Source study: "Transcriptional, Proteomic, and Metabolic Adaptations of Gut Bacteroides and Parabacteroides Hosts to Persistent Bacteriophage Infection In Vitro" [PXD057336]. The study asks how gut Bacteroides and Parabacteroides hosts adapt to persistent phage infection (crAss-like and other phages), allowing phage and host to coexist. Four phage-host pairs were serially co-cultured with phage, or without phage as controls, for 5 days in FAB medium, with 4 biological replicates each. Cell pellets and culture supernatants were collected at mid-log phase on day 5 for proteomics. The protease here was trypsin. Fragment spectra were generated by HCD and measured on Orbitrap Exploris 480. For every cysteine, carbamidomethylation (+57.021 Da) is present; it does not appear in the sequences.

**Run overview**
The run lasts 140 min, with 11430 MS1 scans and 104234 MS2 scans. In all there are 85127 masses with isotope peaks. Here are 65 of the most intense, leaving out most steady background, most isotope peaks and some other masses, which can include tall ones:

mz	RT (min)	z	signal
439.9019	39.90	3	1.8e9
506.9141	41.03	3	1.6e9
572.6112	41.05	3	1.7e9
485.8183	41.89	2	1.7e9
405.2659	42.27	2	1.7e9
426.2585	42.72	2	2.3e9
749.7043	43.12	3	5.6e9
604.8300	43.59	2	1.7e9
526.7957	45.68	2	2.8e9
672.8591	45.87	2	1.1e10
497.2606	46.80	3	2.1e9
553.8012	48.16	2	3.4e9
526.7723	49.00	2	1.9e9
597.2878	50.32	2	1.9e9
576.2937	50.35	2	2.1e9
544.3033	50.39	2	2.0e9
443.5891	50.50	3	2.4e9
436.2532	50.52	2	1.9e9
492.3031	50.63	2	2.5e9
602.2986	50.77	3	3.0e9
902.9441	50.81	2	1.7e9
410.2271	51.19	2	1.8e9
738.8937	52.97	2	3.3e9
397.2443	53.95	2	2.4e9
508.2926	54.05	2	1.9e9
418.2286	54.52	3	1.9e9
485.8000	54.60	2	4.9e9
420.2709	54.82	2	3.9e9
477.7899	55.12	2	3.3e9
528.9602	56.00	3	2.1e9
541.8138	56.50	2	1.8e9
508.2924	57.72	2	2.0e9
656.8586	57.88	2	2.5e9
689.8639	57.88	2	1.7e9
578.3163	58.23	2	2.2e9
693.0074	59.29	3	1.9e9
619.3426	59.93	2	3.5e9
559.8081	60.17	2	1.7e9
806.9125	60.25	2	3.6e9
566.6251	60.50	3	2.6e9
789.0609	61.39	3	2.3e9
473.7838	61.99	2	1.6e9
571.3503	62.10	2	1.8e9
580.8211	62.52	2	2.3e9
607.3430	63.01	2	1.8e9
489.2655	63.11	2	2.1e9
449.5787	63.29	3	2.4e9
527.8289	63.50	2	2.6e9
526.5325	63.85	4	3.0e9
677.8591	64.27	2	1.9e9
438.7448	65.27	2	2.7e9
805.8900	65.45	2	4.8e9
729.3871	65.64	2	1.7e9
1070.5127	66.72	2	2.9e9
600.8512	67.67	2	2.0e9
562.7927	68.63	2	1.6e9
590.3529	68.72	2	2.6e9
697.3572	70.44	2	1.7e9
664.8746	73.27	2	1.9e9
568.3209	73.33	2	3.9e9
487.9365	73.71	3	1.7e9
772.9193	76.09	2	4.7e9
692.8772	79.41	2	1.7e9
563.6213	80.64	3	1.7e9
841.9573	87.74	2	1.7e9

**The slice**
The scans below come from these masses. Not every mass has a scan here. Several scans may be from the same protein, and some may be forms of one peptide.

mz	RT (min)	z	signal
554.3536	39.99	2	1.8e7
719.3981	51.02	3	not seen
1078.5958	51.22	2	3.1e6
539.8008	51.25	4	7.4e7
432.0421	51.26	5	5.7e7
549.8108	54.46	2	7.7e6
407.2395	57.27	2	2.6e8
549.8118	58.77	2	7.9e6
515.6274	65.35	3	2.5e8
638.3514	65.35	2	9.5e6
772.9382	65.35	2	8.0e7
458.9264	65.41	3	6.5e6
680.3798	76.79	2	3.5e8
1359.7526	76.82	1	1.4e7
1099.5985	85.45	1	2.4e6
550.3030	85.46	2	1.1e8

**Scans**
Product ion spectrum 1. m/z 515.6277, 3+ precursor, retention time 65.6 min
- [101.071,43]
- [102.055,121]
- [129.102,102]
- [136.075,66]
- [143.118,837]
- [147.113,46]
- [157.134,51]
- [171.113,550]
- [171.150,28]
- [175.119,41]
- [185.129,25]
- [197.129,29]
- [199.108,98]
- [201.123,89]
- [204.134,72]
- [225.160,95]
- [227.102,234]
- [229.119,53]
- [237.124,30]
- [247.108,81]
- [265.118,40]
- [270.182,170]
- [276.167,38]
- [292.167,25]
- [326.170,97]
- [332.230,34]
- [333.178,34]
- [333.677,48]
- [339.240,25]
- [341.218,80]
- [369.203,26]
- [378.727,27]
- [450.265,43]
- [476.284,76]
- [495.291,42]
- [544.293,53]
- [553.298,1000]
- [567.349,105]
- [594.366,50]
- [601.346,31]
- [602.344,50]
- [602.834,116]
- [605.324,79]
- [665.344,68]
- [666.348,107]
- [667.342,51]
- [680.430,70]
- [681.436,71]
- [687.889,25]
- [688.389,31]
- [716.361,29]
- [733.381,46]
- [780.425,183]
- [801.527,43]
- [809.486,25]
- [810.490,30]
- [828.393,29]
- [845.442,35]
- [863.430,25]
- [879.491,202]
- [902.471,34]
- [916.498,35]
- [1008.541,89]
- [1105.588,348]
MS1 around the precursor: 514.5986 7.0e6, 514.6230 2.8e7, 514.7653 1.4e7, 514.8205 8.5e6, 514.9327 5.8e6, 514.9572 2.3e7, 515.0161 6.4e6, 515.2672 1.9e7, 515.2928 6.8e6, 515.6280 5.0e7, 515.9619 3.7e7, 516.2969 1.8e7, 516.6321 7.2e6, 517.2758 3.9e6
Possible sequences:
* GIVAVPEVGEVYKGK, 99%
Source protein: Polyribonucleotide nucleotidyltransferase (pnp, A0A414L5L5, Bacteroides intestinalis)
Peaks accounted for:
mz,ion
147.113,y1 +K
204.134,y2 +G
332.230,y3 +K
495.291,y4 +Y
594.366,y5 +V
780.425,y7 +GE
879.491,y8 +V
1008.541,y9 +E
1105.588,y10 +P
553.298,y10^2+
602.834,y11^2+ +V
687.889,y13^2+ +VA
171.113,b2 +GI
270.182,b3 +V
341.218,b4 +A
129.102,y1-18
544.293,y10-18^2+
143.118,a2
197.129,VP internal
199.108,PE-28 internal
201.123,EV-28 internal
227.102,PE internal
229.119,EV internal
292.167,YK internal
326.170,VPE internal
102.055,imm. E
136.075,imm. Y
688.389,y13^2+ iso1
Probable second peptide in the scan: KPIDLLEQESLTR (3+), giving y1 175.119, y2 276.167, b3 339.240, y4 476.284, b5 567.349, y5 605.324, b6 680.430, y6 733.381

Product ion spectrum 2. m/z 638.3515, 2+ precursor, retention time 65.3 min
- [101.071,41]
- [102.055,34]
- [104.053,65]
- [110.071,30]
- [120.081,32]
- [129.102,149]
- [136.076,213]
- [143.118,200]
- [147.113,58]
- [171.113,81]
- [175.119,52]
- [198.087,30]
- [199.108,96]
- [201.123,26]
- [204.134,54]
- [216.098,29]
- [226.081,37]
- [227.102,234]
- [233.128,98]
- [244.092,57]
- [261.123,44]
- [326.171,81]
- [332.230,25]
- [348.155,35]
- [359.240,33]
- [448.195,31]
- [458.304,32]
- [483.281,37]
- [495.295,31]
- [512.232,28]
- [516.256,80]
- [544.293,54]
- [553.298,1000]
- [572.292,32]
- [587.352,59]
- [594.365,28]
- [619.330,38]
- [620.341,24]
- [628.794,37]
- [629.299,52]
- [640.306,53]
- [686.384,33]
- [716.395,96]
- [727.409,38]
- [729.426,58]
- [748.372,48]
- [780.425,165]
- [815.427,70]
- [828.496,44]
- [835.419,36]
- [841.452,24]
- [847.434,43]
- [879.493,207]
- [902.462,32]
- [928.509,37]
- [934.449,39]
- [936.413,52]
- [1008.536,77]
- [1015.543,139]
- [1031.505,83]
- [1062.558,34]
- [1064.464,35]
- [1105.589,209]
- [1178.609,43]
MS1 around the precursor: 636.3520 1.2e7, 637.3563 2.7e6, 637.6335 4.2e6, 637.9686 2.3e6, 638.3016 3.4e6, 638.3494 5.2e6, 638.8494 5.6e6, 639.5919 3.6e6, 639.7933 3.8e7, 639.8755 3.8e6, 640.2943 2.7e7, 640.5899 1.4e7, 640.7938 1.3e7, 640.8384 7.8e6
Compared with scan 1, this peptide measures about 269.17 Da lighter. The two peak together, so the shorter may have broken off the longer in the ion source. The peaks in common include that scan's y2, y3, y4, y5, y7, y8, y9 and y10.
Possible sequences:
* AVPEVGEVYKGK, 99%
Source protein: Polyribonucleotide nucleotidyltransferase (pnp, A0A414L5L5, Bacteroides intestinalis)
Peaks accounted for:
mz,ion
147.113,y1 +K
204.134,y2 +G
332.230,y3 +K
495.295,y4 +Y
594.365,y5 +V
780.425,y7 +GE
879.493,y8 +V
1008.536,y9 +E
1105.589,y10 +P
171.113,b2 +AV
553.298,b6
129.102,y1-18
544.293,y10-18^2+
143.118,a2
199.108,PE-28 internal
227.102,PE internal
326.171,VPE internal
512.232,PEVGE internal
102.055,imm. E
136.076,imm. Y

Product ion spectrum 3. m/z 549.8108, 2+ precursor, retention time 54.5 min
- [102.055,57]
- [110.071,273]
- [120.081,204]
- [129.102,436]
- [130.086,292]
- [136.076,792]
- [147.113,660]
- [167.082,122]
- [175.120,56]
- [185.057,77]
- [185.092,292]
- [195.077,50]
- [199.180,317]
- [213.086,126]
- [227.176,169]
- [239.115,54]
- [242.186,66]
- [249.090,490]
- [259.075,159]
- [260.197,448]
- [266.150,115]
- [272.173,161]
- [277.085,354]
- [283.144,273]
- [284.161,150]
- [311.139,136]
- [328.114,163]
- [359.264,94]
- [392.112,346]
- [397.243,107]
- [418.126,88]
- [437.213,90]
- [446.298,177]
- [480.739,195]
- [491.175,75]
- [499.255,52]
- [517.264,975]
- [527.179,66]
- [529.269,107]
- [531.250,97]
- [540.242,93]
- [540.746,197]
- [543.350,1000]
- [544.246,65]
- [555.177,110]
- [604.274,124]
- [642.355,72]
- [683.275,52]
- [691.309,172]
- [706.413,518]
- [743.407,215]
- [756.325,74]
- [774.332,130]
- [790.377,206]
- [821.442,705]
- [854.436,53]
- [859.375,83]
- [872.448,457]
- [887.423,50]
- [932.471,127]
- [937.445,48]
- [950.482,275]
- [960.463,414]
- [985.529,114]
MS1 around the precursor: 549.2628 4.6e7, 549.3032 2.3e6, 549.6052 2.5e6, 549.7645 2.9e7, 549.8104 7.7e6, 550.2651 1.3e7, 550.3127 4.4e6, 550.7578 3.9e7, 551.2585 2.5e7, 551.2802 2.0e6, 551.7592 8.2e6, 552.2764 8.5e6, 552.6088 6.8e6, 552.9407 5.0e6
Possible sequences:
* ILETIQEPR, 90%
Source protein: Polyribonucleotide nucleotidyltransferase (pnp, A0A414L5L5, Bacteroides intestinalis)
Peaks accounted for:
mz,ion
175.120,y1 +R
272.173,y2 +P
529.269,y4 +QE
642.355,y5 +I
743.407,y6 +T
872.448,y7 +E
985.529,y8 +L
227.176,b2 +IL
854.436,y7-18
199.180,a2
102.055,imm. E
Probable second peptide in the scan: M[Oxidation]EDYPSVLK (2+), giving y1 147.113, y2 260.197, b2 277.085, y3 359.264, b3 392.112, y4 446.298, y5 543.350, b4 555.177, y6 706.413, y7 821.442, y8 950.482

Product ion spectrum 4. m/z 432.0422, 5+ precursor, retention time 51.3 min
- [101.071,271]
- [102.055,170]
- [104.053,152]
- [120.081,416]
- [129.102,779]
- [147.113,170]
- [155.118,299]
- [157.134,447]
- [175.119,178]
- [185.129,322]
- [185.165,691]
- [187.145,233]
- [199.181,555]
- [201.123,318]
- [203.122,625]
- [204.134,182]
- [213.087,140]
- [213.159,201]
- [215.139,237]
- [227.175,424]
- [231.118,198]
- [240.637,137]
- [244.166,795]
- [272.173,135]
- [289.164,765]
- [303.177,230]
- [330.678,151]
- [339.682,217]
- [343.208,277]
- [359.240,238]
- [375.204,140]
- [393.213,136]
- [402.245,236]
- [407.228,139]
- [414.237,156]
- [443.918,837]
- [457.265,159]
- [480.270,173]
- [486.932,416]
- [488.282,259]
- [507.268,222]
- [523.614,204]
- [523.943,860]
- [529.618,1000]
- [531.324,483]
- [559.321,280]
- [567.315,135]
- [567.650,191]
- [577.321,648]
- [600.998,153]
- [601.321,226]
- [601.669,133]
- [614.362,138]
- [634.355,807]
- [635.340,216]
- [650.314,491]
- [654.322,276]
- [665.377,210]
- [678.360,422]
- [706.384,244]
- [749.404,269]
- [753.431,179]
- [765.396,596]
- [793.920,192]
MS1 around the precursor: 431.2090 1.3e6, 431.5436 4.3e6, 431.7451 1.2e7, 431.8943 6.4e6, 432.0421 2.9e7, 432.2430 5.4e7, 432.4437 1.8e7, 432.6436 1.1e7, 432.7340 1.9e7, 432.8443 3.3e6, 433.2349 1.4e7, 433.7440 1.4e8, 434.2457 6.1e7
Compared with scan 3, the neutral mass is about 1057.57 Da heavier. Recurring here: that scan's b2, y1 and y2.
Possible sequences:
* ILETIQEPREELKPHAPR, 99%
Source protein: Polyribonucleotide nucleotidyltransferase (pnp, A0A414L5L5, Bacteroides intestinalis)
Peaks accounted for:
mz,ion
175.119,y1 +R
272.173,y2 +P
343.208,y3 +A
480.270,y4 +H
240.637,y4^2+
577.321,y5 +P
289.164,y5^2+
665.377,y11^2+
443.918,y11^3+
486.932,y12^3+ +E
793.920,y13^2+ +Q
529.618,y13^3+
567.315,y14^3+ +I
600.998,y15^3+ +T
227.175,b2 +IL
457.265,b4 +ET
199.181,a2
101.071,imm. Q
102.055,imm. E
567.650,y14^3+ iso1

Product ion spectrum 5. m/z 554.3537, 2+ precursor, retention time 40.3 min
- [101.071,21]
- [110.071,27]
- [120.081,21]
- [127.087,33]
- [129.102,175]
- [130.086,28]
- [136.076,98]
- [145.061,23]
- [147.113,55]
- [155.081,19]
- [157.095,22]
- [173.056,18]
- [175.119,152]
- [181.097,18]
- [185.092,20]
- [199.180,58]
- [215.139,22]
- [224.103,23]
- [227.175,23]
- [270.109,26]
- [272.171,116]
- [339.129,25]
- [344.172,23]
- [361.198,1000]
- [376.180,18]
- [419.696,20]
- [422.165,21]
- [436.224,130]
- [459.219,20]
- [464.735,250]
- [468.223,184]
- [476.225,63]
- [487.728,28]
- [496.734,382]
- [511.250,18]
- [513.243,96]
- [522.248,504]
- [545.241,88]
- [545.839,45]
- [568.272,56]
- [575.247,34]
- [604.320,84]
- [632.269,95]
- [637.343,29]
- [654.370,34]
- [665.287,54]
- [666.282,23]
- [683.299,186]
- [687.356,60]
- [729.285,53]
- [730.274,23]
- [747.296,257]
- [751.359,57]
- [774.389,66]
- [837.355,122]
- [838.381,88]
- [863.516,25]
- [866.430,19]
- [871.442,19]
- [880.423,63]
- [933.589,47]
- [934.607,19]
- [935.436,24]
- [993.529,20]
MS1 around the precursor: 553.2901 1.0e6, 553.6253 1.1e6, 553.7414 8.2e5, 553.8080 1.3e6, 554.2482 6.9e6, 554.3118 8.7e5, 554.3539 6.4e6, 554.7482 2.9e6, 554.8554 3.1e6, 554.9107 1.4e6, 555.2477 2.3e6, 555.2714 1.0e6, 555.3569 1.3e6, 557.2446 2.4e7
Possible sequences:
* KVLLPRPER, 90%
Source protein: Polyribonucleotide nucleotidyltransferase (pnp, A0A414L5L5, Bacteroides intestinalis)
Peaks accounted for:
mz,ion
175.119,y1 +R
654.370,y5
933.589,b8
637.343,y5-17
863.516,y7-17
545.839,prec-17^2+

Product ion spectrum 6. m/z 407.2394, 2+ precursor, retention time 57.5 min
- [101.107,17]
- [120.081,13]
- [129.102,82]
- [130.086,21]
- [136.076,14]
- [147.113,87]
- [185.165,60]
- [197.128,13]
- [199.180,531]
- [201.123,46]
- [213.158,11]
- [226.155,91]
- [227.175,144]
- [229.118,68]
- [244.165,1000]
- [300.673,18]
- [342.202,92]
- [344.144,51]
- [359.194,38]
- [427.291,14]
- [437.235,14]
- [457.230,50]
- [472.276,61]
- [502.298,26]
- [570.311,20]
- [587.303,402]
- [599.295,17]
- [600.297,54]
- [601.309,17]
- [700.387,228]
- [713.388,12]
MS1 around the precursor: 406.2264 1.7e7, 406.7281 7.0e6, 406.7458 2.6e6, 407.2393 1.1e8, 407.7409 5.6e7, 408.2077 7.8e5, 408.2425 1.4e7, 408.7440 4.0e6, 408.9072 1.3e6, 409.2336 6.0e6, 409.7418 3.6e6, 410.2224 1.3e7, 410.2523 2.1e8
Possible sequences:
* LIDIDPK, 50%
* LLDIDPK, 50%
Source protein: Polyribonucleotide nucleotidyltransferase (pnp, A0A414L5L5, Bacteroides intestinalis)
Peaks accounted for (best match):
mz,ion
147.113,y1 +K
244.165,y2 +P
359.194,y3 +D
472.276,y4 +I
587.303,y5 +D
700.387,y6 +I
227.175,b2 +LI
342.202,b3 +D
570.311,b5 +ID
129.102,y1-18
130.086,y1-17
226.155,y2-18
199.180,a2
201.123,ID-28 internal
229.118,ID internal
344.144,DID internal
457.230,IDID internal
101.107,imm. K

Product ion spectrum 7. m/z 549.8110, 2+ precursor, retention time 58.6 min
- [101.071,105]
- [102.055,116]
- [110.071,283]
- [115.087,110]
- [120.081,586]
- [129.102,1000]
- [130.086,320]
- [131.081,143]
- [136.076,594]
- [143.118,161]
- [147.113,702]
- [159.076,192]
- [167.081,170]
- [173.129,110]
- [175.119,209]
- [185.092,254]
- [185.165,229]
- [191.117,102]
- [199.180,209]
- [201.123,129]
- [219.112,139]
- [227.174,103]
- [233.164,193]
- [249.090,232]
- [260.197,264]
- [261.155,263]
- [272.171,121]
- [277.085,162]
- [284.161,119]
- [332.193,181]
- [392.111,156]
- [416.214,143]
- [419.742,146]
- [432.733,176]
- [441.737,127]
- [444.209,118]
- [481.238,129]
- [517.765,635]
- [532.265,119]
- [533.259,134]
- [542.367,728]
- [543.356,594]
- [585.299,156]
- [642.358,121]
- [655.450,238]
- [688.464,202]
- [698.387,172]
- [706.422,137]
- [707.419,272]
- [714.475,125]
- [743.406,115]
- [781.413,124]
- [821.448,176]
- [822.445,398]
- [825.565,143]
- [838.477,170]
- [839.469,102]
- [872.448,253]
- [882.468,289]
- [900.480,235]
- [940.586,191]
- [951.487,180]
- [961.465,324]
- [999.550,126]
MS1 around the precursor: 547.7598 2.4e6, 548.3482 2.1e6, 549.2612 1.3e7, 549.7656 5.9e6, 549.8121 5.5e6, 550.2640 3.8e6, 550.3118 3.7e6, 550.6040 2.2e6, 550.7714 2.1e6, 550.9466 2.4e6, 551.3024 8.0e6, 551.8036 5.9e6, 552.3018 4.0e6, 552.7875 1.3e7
Same precursor as scan 3, but 4 min later. Shared peaks include scan 3's b2, y1, y2, y5, y6 and y7.
Possible sequences:
* ILETIQEPR, 90%
Source protein: Polyribonucleotide nucleotidyltransferase (pnp, A0A414L5L5, Bacteroides intestinalis)
Peaks accounted for:
mz,ion
175.119,y1 +R
272.171,y2 +P
642.358,y5 +IQE
743.406,y6 +T
872.448,y7 +E
227.174,b2 +IL
199.180,a2
101.071,imm. Q
102.055,imm. E

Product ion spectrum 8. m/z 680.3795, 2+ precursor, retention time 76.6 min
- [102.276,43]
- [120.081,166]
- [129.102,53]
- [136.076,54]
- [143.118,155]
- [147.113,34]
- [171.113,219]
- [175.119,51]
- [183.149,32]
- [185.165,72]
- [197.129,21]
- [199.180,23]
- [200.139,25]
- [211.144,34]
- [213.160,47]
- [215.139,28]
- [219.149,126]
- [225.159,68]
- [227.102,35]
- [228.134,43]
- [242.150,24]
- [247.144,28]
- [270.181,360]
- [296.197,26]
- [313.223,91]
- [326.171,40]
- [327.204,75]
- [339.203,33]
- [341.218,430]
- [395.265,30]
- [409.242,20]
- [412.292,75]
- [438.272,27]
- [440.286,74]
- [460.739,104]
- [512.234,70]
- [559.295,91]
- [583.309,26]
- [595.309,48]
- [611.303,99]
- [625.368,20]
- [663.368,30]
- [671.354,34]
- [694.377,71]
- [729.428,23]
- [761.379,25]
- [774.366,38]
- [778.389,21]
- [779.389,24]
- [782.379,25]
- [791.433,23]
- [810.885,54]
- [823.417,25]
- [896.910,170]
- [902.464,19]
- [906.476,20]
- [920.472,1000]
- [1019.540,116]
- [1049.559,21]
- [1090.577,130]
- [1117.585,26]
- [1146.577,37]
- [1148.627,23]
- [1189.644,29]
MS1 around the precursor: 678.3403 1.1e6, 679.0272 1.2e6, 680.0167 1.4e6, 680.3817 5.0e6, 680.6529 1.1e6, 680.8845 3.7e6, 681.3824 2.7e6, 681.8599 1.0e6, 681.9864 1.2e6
Relative to scan 1, this peptide measures about 185.12 Da lighter. The peaks in common include that scan's b2, b3, b4 and y1. Shifted by that mass: that scan's y5 to 409.242 (y3 here), y7 to 595.309 (y5 here), y8 to 694.377 (y6 here), y9 to 823.417 (y7 here), y10 to 920.472 (y8 here).
Possible sequences:
* GIVAVPEVGEVYK, 99%
Source protein: Polyribonucleotide nucleotidyltransferase (pnp, A0A414L5L5, Bacteroides intestinalis)
Peaks accounted for:
mz,ion
147.113,y1 +K
409.242,y3 +VY
595.309,y5 +GE
694.377,y6 +V
823.417,y7 +E
920.472,y8 +P
460.739,y8^2+
1019.540,y9 +V
1090.577,y10 +A
1189.644,y11 +V
171.113,b2 +GI
270.181,b3 +V
341.218,b4 +A
440.286,b5 +V
129.102,y1-18
902.464,y8-18
143.118,a2
313.223,a4
412.292,a5
185.165,IV-28 internal
197.129,VP internal
213.160,IV internal
227.102,PE internal
326.171,VPE internal
512.234,PEVGE internal
611.303,PEVGEV internal
136.076,imm. Y

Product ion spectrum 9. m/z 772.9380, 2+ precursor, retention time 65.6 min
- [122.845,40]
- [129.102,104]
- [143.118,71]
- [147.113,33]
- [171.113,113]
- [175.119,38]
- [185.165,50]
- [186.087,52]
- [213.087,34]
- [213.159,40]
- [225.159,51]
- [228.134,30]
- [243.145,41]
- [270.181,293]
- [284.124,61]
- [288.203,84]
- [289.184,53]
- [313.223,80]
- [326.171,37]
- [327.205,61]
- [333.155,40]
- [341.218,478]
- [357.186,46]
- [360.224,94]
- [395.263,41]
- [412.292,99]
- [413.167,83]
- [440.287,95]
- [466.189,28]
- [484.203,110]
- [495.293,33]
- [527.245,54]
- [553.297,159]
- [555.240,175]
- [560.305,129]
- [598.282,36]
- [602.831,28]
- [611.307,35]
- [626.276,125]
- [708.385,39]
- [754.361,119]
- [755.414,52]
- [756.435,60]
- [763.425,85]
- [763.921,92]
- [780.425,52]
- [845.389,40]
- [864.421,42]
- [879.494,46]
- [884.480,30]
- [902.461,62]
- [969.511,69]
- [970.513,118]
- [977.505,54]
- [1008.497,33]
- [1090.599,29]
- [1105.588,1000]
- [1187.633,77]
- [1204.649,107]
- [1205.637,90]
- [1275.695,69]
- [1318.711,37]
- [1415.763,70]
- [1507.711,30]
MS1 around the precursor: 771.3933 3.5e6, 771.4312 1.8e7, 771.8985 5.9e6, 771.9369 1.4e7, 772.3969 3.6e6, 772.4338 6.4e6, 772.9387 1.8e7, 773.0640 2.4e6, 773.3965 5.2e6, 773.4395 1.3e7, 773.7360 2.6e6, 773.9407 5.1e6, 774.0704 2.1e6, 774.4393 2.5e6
The same neutral mass as scan 1, at another charge and at about the same time. Recurring here: scan 1's b4, y1, y4, y7, y8, y10, y10^2+ and y11^2+.
Possible sequences:
* GIVAVPEVGEVYKGK, 99%
Source protein: Polyribonucleotide nucleotidyltransferase (pnp, A0A414L5L5, Bacteroides intestinalis)
Peaks accounted for:
mz,ion
147.113,y1 +K
495.293,y4 +YKG
780.425,y7 +GEV
879.494,y8 +V
1105.588,y10 +PE
553.297,y10^2+
1204.649,y11 +V
602.831,y11^2+
1275.695,y12 +A
171.113,b2 +GI
270.181,b3 +V
341.218,b4 +A
440.287,b5 +V
129.102,y1-18
1187.633,y11-17
143.118,a2
313.223,a4
412.292,a5
185.165,IV-28 internal
213.159,IV internal
326.171,VPE internal
611.307,PEVGEV internal

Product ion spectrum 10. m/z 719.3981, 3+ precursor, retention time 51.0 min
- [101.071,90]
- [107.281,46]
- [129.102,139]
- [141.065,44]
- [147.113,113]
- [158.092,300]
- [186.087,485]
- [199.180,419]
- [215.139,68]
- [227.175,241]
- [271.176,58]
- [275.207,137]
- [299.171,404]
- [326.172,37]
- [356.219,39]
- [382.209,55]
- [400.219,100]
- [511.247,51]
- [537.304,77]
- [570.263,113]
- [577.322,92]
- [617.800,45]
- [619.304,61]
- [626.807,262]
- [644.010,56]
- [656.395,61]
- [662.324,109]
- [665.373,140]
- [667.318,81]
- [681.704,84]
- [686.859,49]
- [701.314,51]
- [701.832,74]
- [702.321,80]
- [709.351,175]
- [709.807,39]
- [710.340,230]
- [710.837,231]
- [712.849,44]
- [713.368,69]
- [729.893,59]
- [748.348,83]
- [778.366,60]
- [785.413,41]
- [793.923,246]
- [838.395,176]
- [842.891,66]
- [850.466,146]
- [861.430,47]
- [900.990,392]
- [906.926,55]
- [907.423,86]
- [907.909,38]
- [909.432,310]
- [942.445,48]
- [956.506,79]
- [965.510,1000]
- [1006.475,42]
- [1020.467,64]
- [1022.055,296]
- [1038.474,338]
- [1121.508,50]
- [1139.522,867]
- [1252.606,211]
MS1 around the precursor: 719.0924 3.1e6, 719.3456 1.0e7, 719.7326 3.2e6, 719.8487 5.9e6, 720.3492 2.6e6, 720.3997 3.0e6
Same neutral mass as scan 4, at another charge and at about the same time. Recurring here: that scan's b2, y5, y11^2+ and y13^2+.
Possible sequences:
* ILETIQEPREELKPHAPR, 90%
Source protein: Polyribonucleotide nucleotidyltransferase (pnp, A0A414L5L5, Bacteroides intestinalis)
Peaks accounted for:
mz,ion
577.322,y5
665.373,y11^2+
729.893,y12^2+ +E
793.923,y13^2+ +Q
850.466,y14^2+ +I
900.990,y15^2+ +T
965.510,y16^2+ +E
644.010,y16^3+
1022.055,y17^2+ +L
681.704,y17^3+
227.175,b2 +IL
356.219,b3 +E
158.092,y1-17
785.413,y13-17^2+
956.506,y16-18^2+
199.180,a2
101.071,imm. Q

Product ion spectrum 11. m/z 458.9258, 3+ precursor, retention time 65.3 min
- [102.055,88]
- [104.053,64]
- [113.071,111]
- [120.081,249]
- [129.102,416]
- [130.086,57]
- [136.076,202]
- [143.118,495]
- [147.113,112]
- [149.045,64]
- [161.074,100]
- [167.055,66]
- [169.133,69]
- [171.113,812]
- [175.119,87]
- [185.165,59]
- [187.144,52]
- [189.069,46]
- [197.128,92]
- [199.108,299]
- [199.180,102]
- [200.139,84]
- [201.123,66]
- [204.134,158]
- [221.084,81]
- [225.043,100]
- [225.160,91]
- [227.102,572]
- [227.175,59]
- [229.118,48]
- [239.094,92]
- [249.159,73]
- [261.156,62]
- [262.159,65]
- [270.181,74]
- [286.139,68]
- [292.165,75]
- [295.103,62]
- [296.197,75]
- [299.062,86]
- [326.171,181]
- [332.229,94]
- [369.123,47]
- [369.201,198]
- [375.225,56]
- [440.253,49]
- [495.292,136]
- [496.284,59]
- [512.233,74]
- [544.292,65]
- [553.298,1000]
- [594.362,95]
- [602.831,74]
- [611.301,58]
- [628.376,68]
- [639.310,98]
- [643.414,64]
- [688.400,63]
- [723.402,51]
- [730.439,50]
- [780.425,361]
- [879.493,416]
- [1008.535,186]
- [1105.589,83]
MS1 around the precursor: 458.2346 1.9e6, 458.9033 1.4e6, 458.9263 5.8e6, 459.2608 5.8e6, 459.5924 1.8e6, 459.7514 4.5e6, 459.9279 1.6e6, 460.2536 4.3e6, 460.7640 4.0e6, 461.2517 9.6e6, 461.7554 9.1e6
Relative to scan 2, the neutral mass is about 99.07 Da heavier. The peaks in common include scan 2's y2, y3, y4, y5, y7, y8, y9 and y10. Moved by the same mass: scan 2's b2 to 270.181 (b3 here).
Possible sequences:
* VAVPEVGEVYKGK, 99%
Source protein: Polyribonucleotide nucleotidyltransferase (pnp, A0A414L5L5, Bacteroides intestinalis)
Peaks accounted for:
mz,ion
147.113,y1 +K
204.134,y2 +G
332.229,y3 +K
495.292,y4 +Y
594.362,y5 +V
723.402,y6 +E
780.425,y7 +G
879.493,y8 +V
440.253,y8^2+
1008.535,y9 +E
1105.589,y10 +P
553.298,y10^2+
369.201,y10^3+
602.831,y11^2+ +V
171.113,b2 +VA
270.181,b3 +V
129.102,y1-18
130.086,y1-17
544.292,y10-18^2+
143.118,a2
169.133,VP-28 internal
197.128,VP internal
199.108,PE-28 internal
201.123,EV-28 internal
227.102,PE internal
229.118,EV internal
286.139,EVG internal
292.165,YK internal
326.171,VPE internal
512.233,PEVGE internal
611.301,PEVGEV internal
102.055,imm. E
136.076,imm. Y

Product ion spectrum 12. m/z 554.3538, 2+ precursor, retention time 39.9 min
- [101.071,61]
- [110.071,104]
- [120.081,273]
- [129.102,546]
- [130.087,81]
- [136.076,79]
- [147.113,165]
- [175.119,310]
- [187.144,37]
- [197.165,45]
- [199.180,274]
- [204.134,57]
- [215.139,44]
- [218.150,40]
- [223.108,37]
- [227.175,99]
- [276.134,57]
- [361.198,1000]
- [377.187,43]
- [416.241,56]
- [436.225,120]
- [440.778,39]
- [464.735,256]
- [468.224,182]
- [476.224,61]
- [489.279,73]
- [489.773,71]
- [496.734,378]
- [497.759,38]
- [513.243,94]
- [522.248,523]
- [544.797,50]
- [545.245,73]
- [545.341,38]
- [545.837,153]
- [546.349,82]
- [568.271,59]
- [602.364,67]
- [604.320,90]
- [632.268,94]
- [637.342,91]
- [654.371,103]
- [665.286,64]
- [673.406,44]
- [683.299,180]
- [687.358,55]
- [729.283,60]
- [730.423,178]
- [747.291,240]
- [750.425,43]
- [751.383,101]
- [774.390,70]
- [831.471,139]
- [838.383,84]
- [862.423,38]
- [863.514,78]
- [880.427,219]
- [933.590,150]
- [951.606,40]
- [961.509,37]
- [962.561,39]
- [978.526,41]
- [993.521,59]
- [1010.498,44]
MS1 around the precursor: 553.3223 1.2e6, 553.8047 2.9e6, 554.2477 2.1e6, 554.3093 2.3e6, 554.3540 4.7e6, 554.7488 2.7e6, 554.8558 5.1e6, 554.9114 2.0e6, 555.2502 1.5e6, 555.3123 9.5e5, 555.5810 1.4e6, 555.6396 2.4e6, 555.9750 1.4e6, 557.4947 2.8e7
Same precursor as scan 5 and at about the same time. Shared peaks include scan 5's b8, y1 and y5.
Possible sequences:
* KVLLPRPER, 90%
Source protein: Polyribonucleotide nucleotidyltransferase (pnp, A0A414L5L5, Bacteroides intestinalis)
Peaks accounted for:
mz,ion
175.119,y1 +R
654.371,y5
440.778,y7^2+ +LL
933.590,b8
637.342,y5-17
750.425,y6-17
863.514,y7-17
962.561,y8-17
545.341,prec-18^2+
545.837,prec-17^2+
Probable second peptide in the scan: GAFTGAIGERK (2+), giving y1 147.113, b3 276.134, y4 489.279, y5 602.364, y7 730.423, y8 831.471

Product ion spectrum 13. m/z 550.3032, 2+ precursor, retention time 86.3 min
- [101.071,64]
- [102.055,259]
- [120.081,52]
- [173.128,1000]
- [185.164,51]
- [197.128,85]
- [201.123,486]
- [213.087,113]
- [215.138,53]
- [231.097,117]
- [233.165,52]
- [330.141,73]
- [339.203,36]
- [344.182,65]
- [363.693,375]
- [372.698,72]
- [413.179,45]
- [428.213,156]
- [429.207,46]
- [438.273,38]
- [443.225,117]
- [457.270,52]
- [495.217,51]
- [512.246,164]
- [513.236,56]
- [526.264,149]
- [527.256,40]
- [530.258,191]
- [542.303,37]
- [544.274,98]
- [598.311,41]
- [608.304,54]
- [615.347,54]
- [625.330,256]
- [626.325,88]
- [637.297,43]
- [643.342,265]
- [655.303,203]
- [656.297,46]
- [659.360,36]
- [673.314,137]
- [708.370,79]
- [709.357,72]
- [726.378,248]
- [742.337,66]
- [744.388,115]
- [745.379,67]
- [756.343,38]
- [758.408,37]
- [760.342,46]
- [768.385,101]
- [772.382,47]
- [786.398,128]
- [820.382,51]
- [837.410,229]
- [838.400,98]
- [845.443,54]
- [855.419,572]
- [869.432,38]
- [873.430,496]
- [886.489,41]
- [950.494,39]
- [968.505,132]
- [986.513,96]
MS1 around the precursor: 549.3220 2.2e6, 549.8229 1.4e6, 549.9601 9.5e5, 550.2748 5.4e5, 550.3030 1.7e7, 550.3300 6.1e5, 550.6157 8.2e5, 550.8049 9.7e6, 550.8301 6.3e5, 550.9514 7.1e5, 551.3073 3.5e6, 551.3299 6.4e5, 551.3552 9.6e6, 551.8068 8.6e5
Relative to scan 7, this peptide measures about 0.98 Da heavier. Moved by the same mass: that scan's y5 to 643.342, y6 to 744.388, y7 to 873.430.
Possible sequences:
* ILETIQ[Deamidated]EPR, 90%
Source protein: Polyribonucleotide nucleotidyltransferase (pnp, A0A414L5L5, Bacteroides intestinalis)
Peaks accounted for:
mz,ion
530.258,y4
643.342,y5 +I
744.388,y6 +T
372.698,y6^2+
873.430,y7 +E
986.513,y8 +L
457.270,b4
512.246,y4-18
625.330,y5-18
726.378,y6-18
363.693,y6-18^2+
855.419,y7-18
428.213,y7-18^2+
968.505,y8-18
197.128,TI-18 internal
213.087,ET-18 internal
215.138,TI internal
231.097,ET internal
344.182,LET internal
102.055,imm. E

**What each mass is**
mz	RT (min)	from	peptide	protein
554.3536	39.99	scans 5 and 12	KVLLPRPER	pnp
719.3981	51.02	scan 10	ILETIQEPREELKPHAPR	pnp
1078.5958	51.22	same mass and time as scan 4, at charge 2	ILETIQEPREELKPHAPR	pnp
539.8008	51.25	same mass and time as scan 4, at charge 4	ILETIQEPREELKPHAPR	pnp
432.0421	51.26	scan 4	ILETIQEPREELKPHAPR	pnp
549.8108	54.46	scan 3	ILETIQEPR	pnp
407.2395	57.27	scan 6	LIDIDPK (I or L uncertain)	pnp
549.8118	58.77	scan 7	ILETIQEPR	pnp
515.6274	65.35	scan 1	GIVAVPEVGEVYKGK	pnp
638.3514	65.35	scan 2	AVPEVGEVYKGK	pnp
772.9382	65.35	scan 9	GIVAVPEVGEVYKGK	pnp
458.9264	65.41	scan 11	VAVPEVGEVYKGK	pnp
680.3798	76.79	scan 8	GIVAVPEVGEVYK	pnp
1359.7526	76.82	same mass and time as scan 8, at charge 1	GIVAVPEVGEVYK	pnp
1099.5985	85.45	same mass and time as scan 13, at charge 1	ILETIQ[Deamidated]EPR	pnp
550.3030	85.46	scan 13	ILETIQ[Deamidated]EPR	pnp

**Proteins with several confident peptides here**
- Scans 1, 2, 3, 4, 5, 6, 7, 8, 9, 10, 11, 12 and 13: 8 peptides of Polyribonucleotide nucleotidyltransferase (pnp, A0A414L5L5, Bacteroides intestinalis). These scans cover residues 541-558, 621-635, 684-690 and 699-707 of its 714 residues.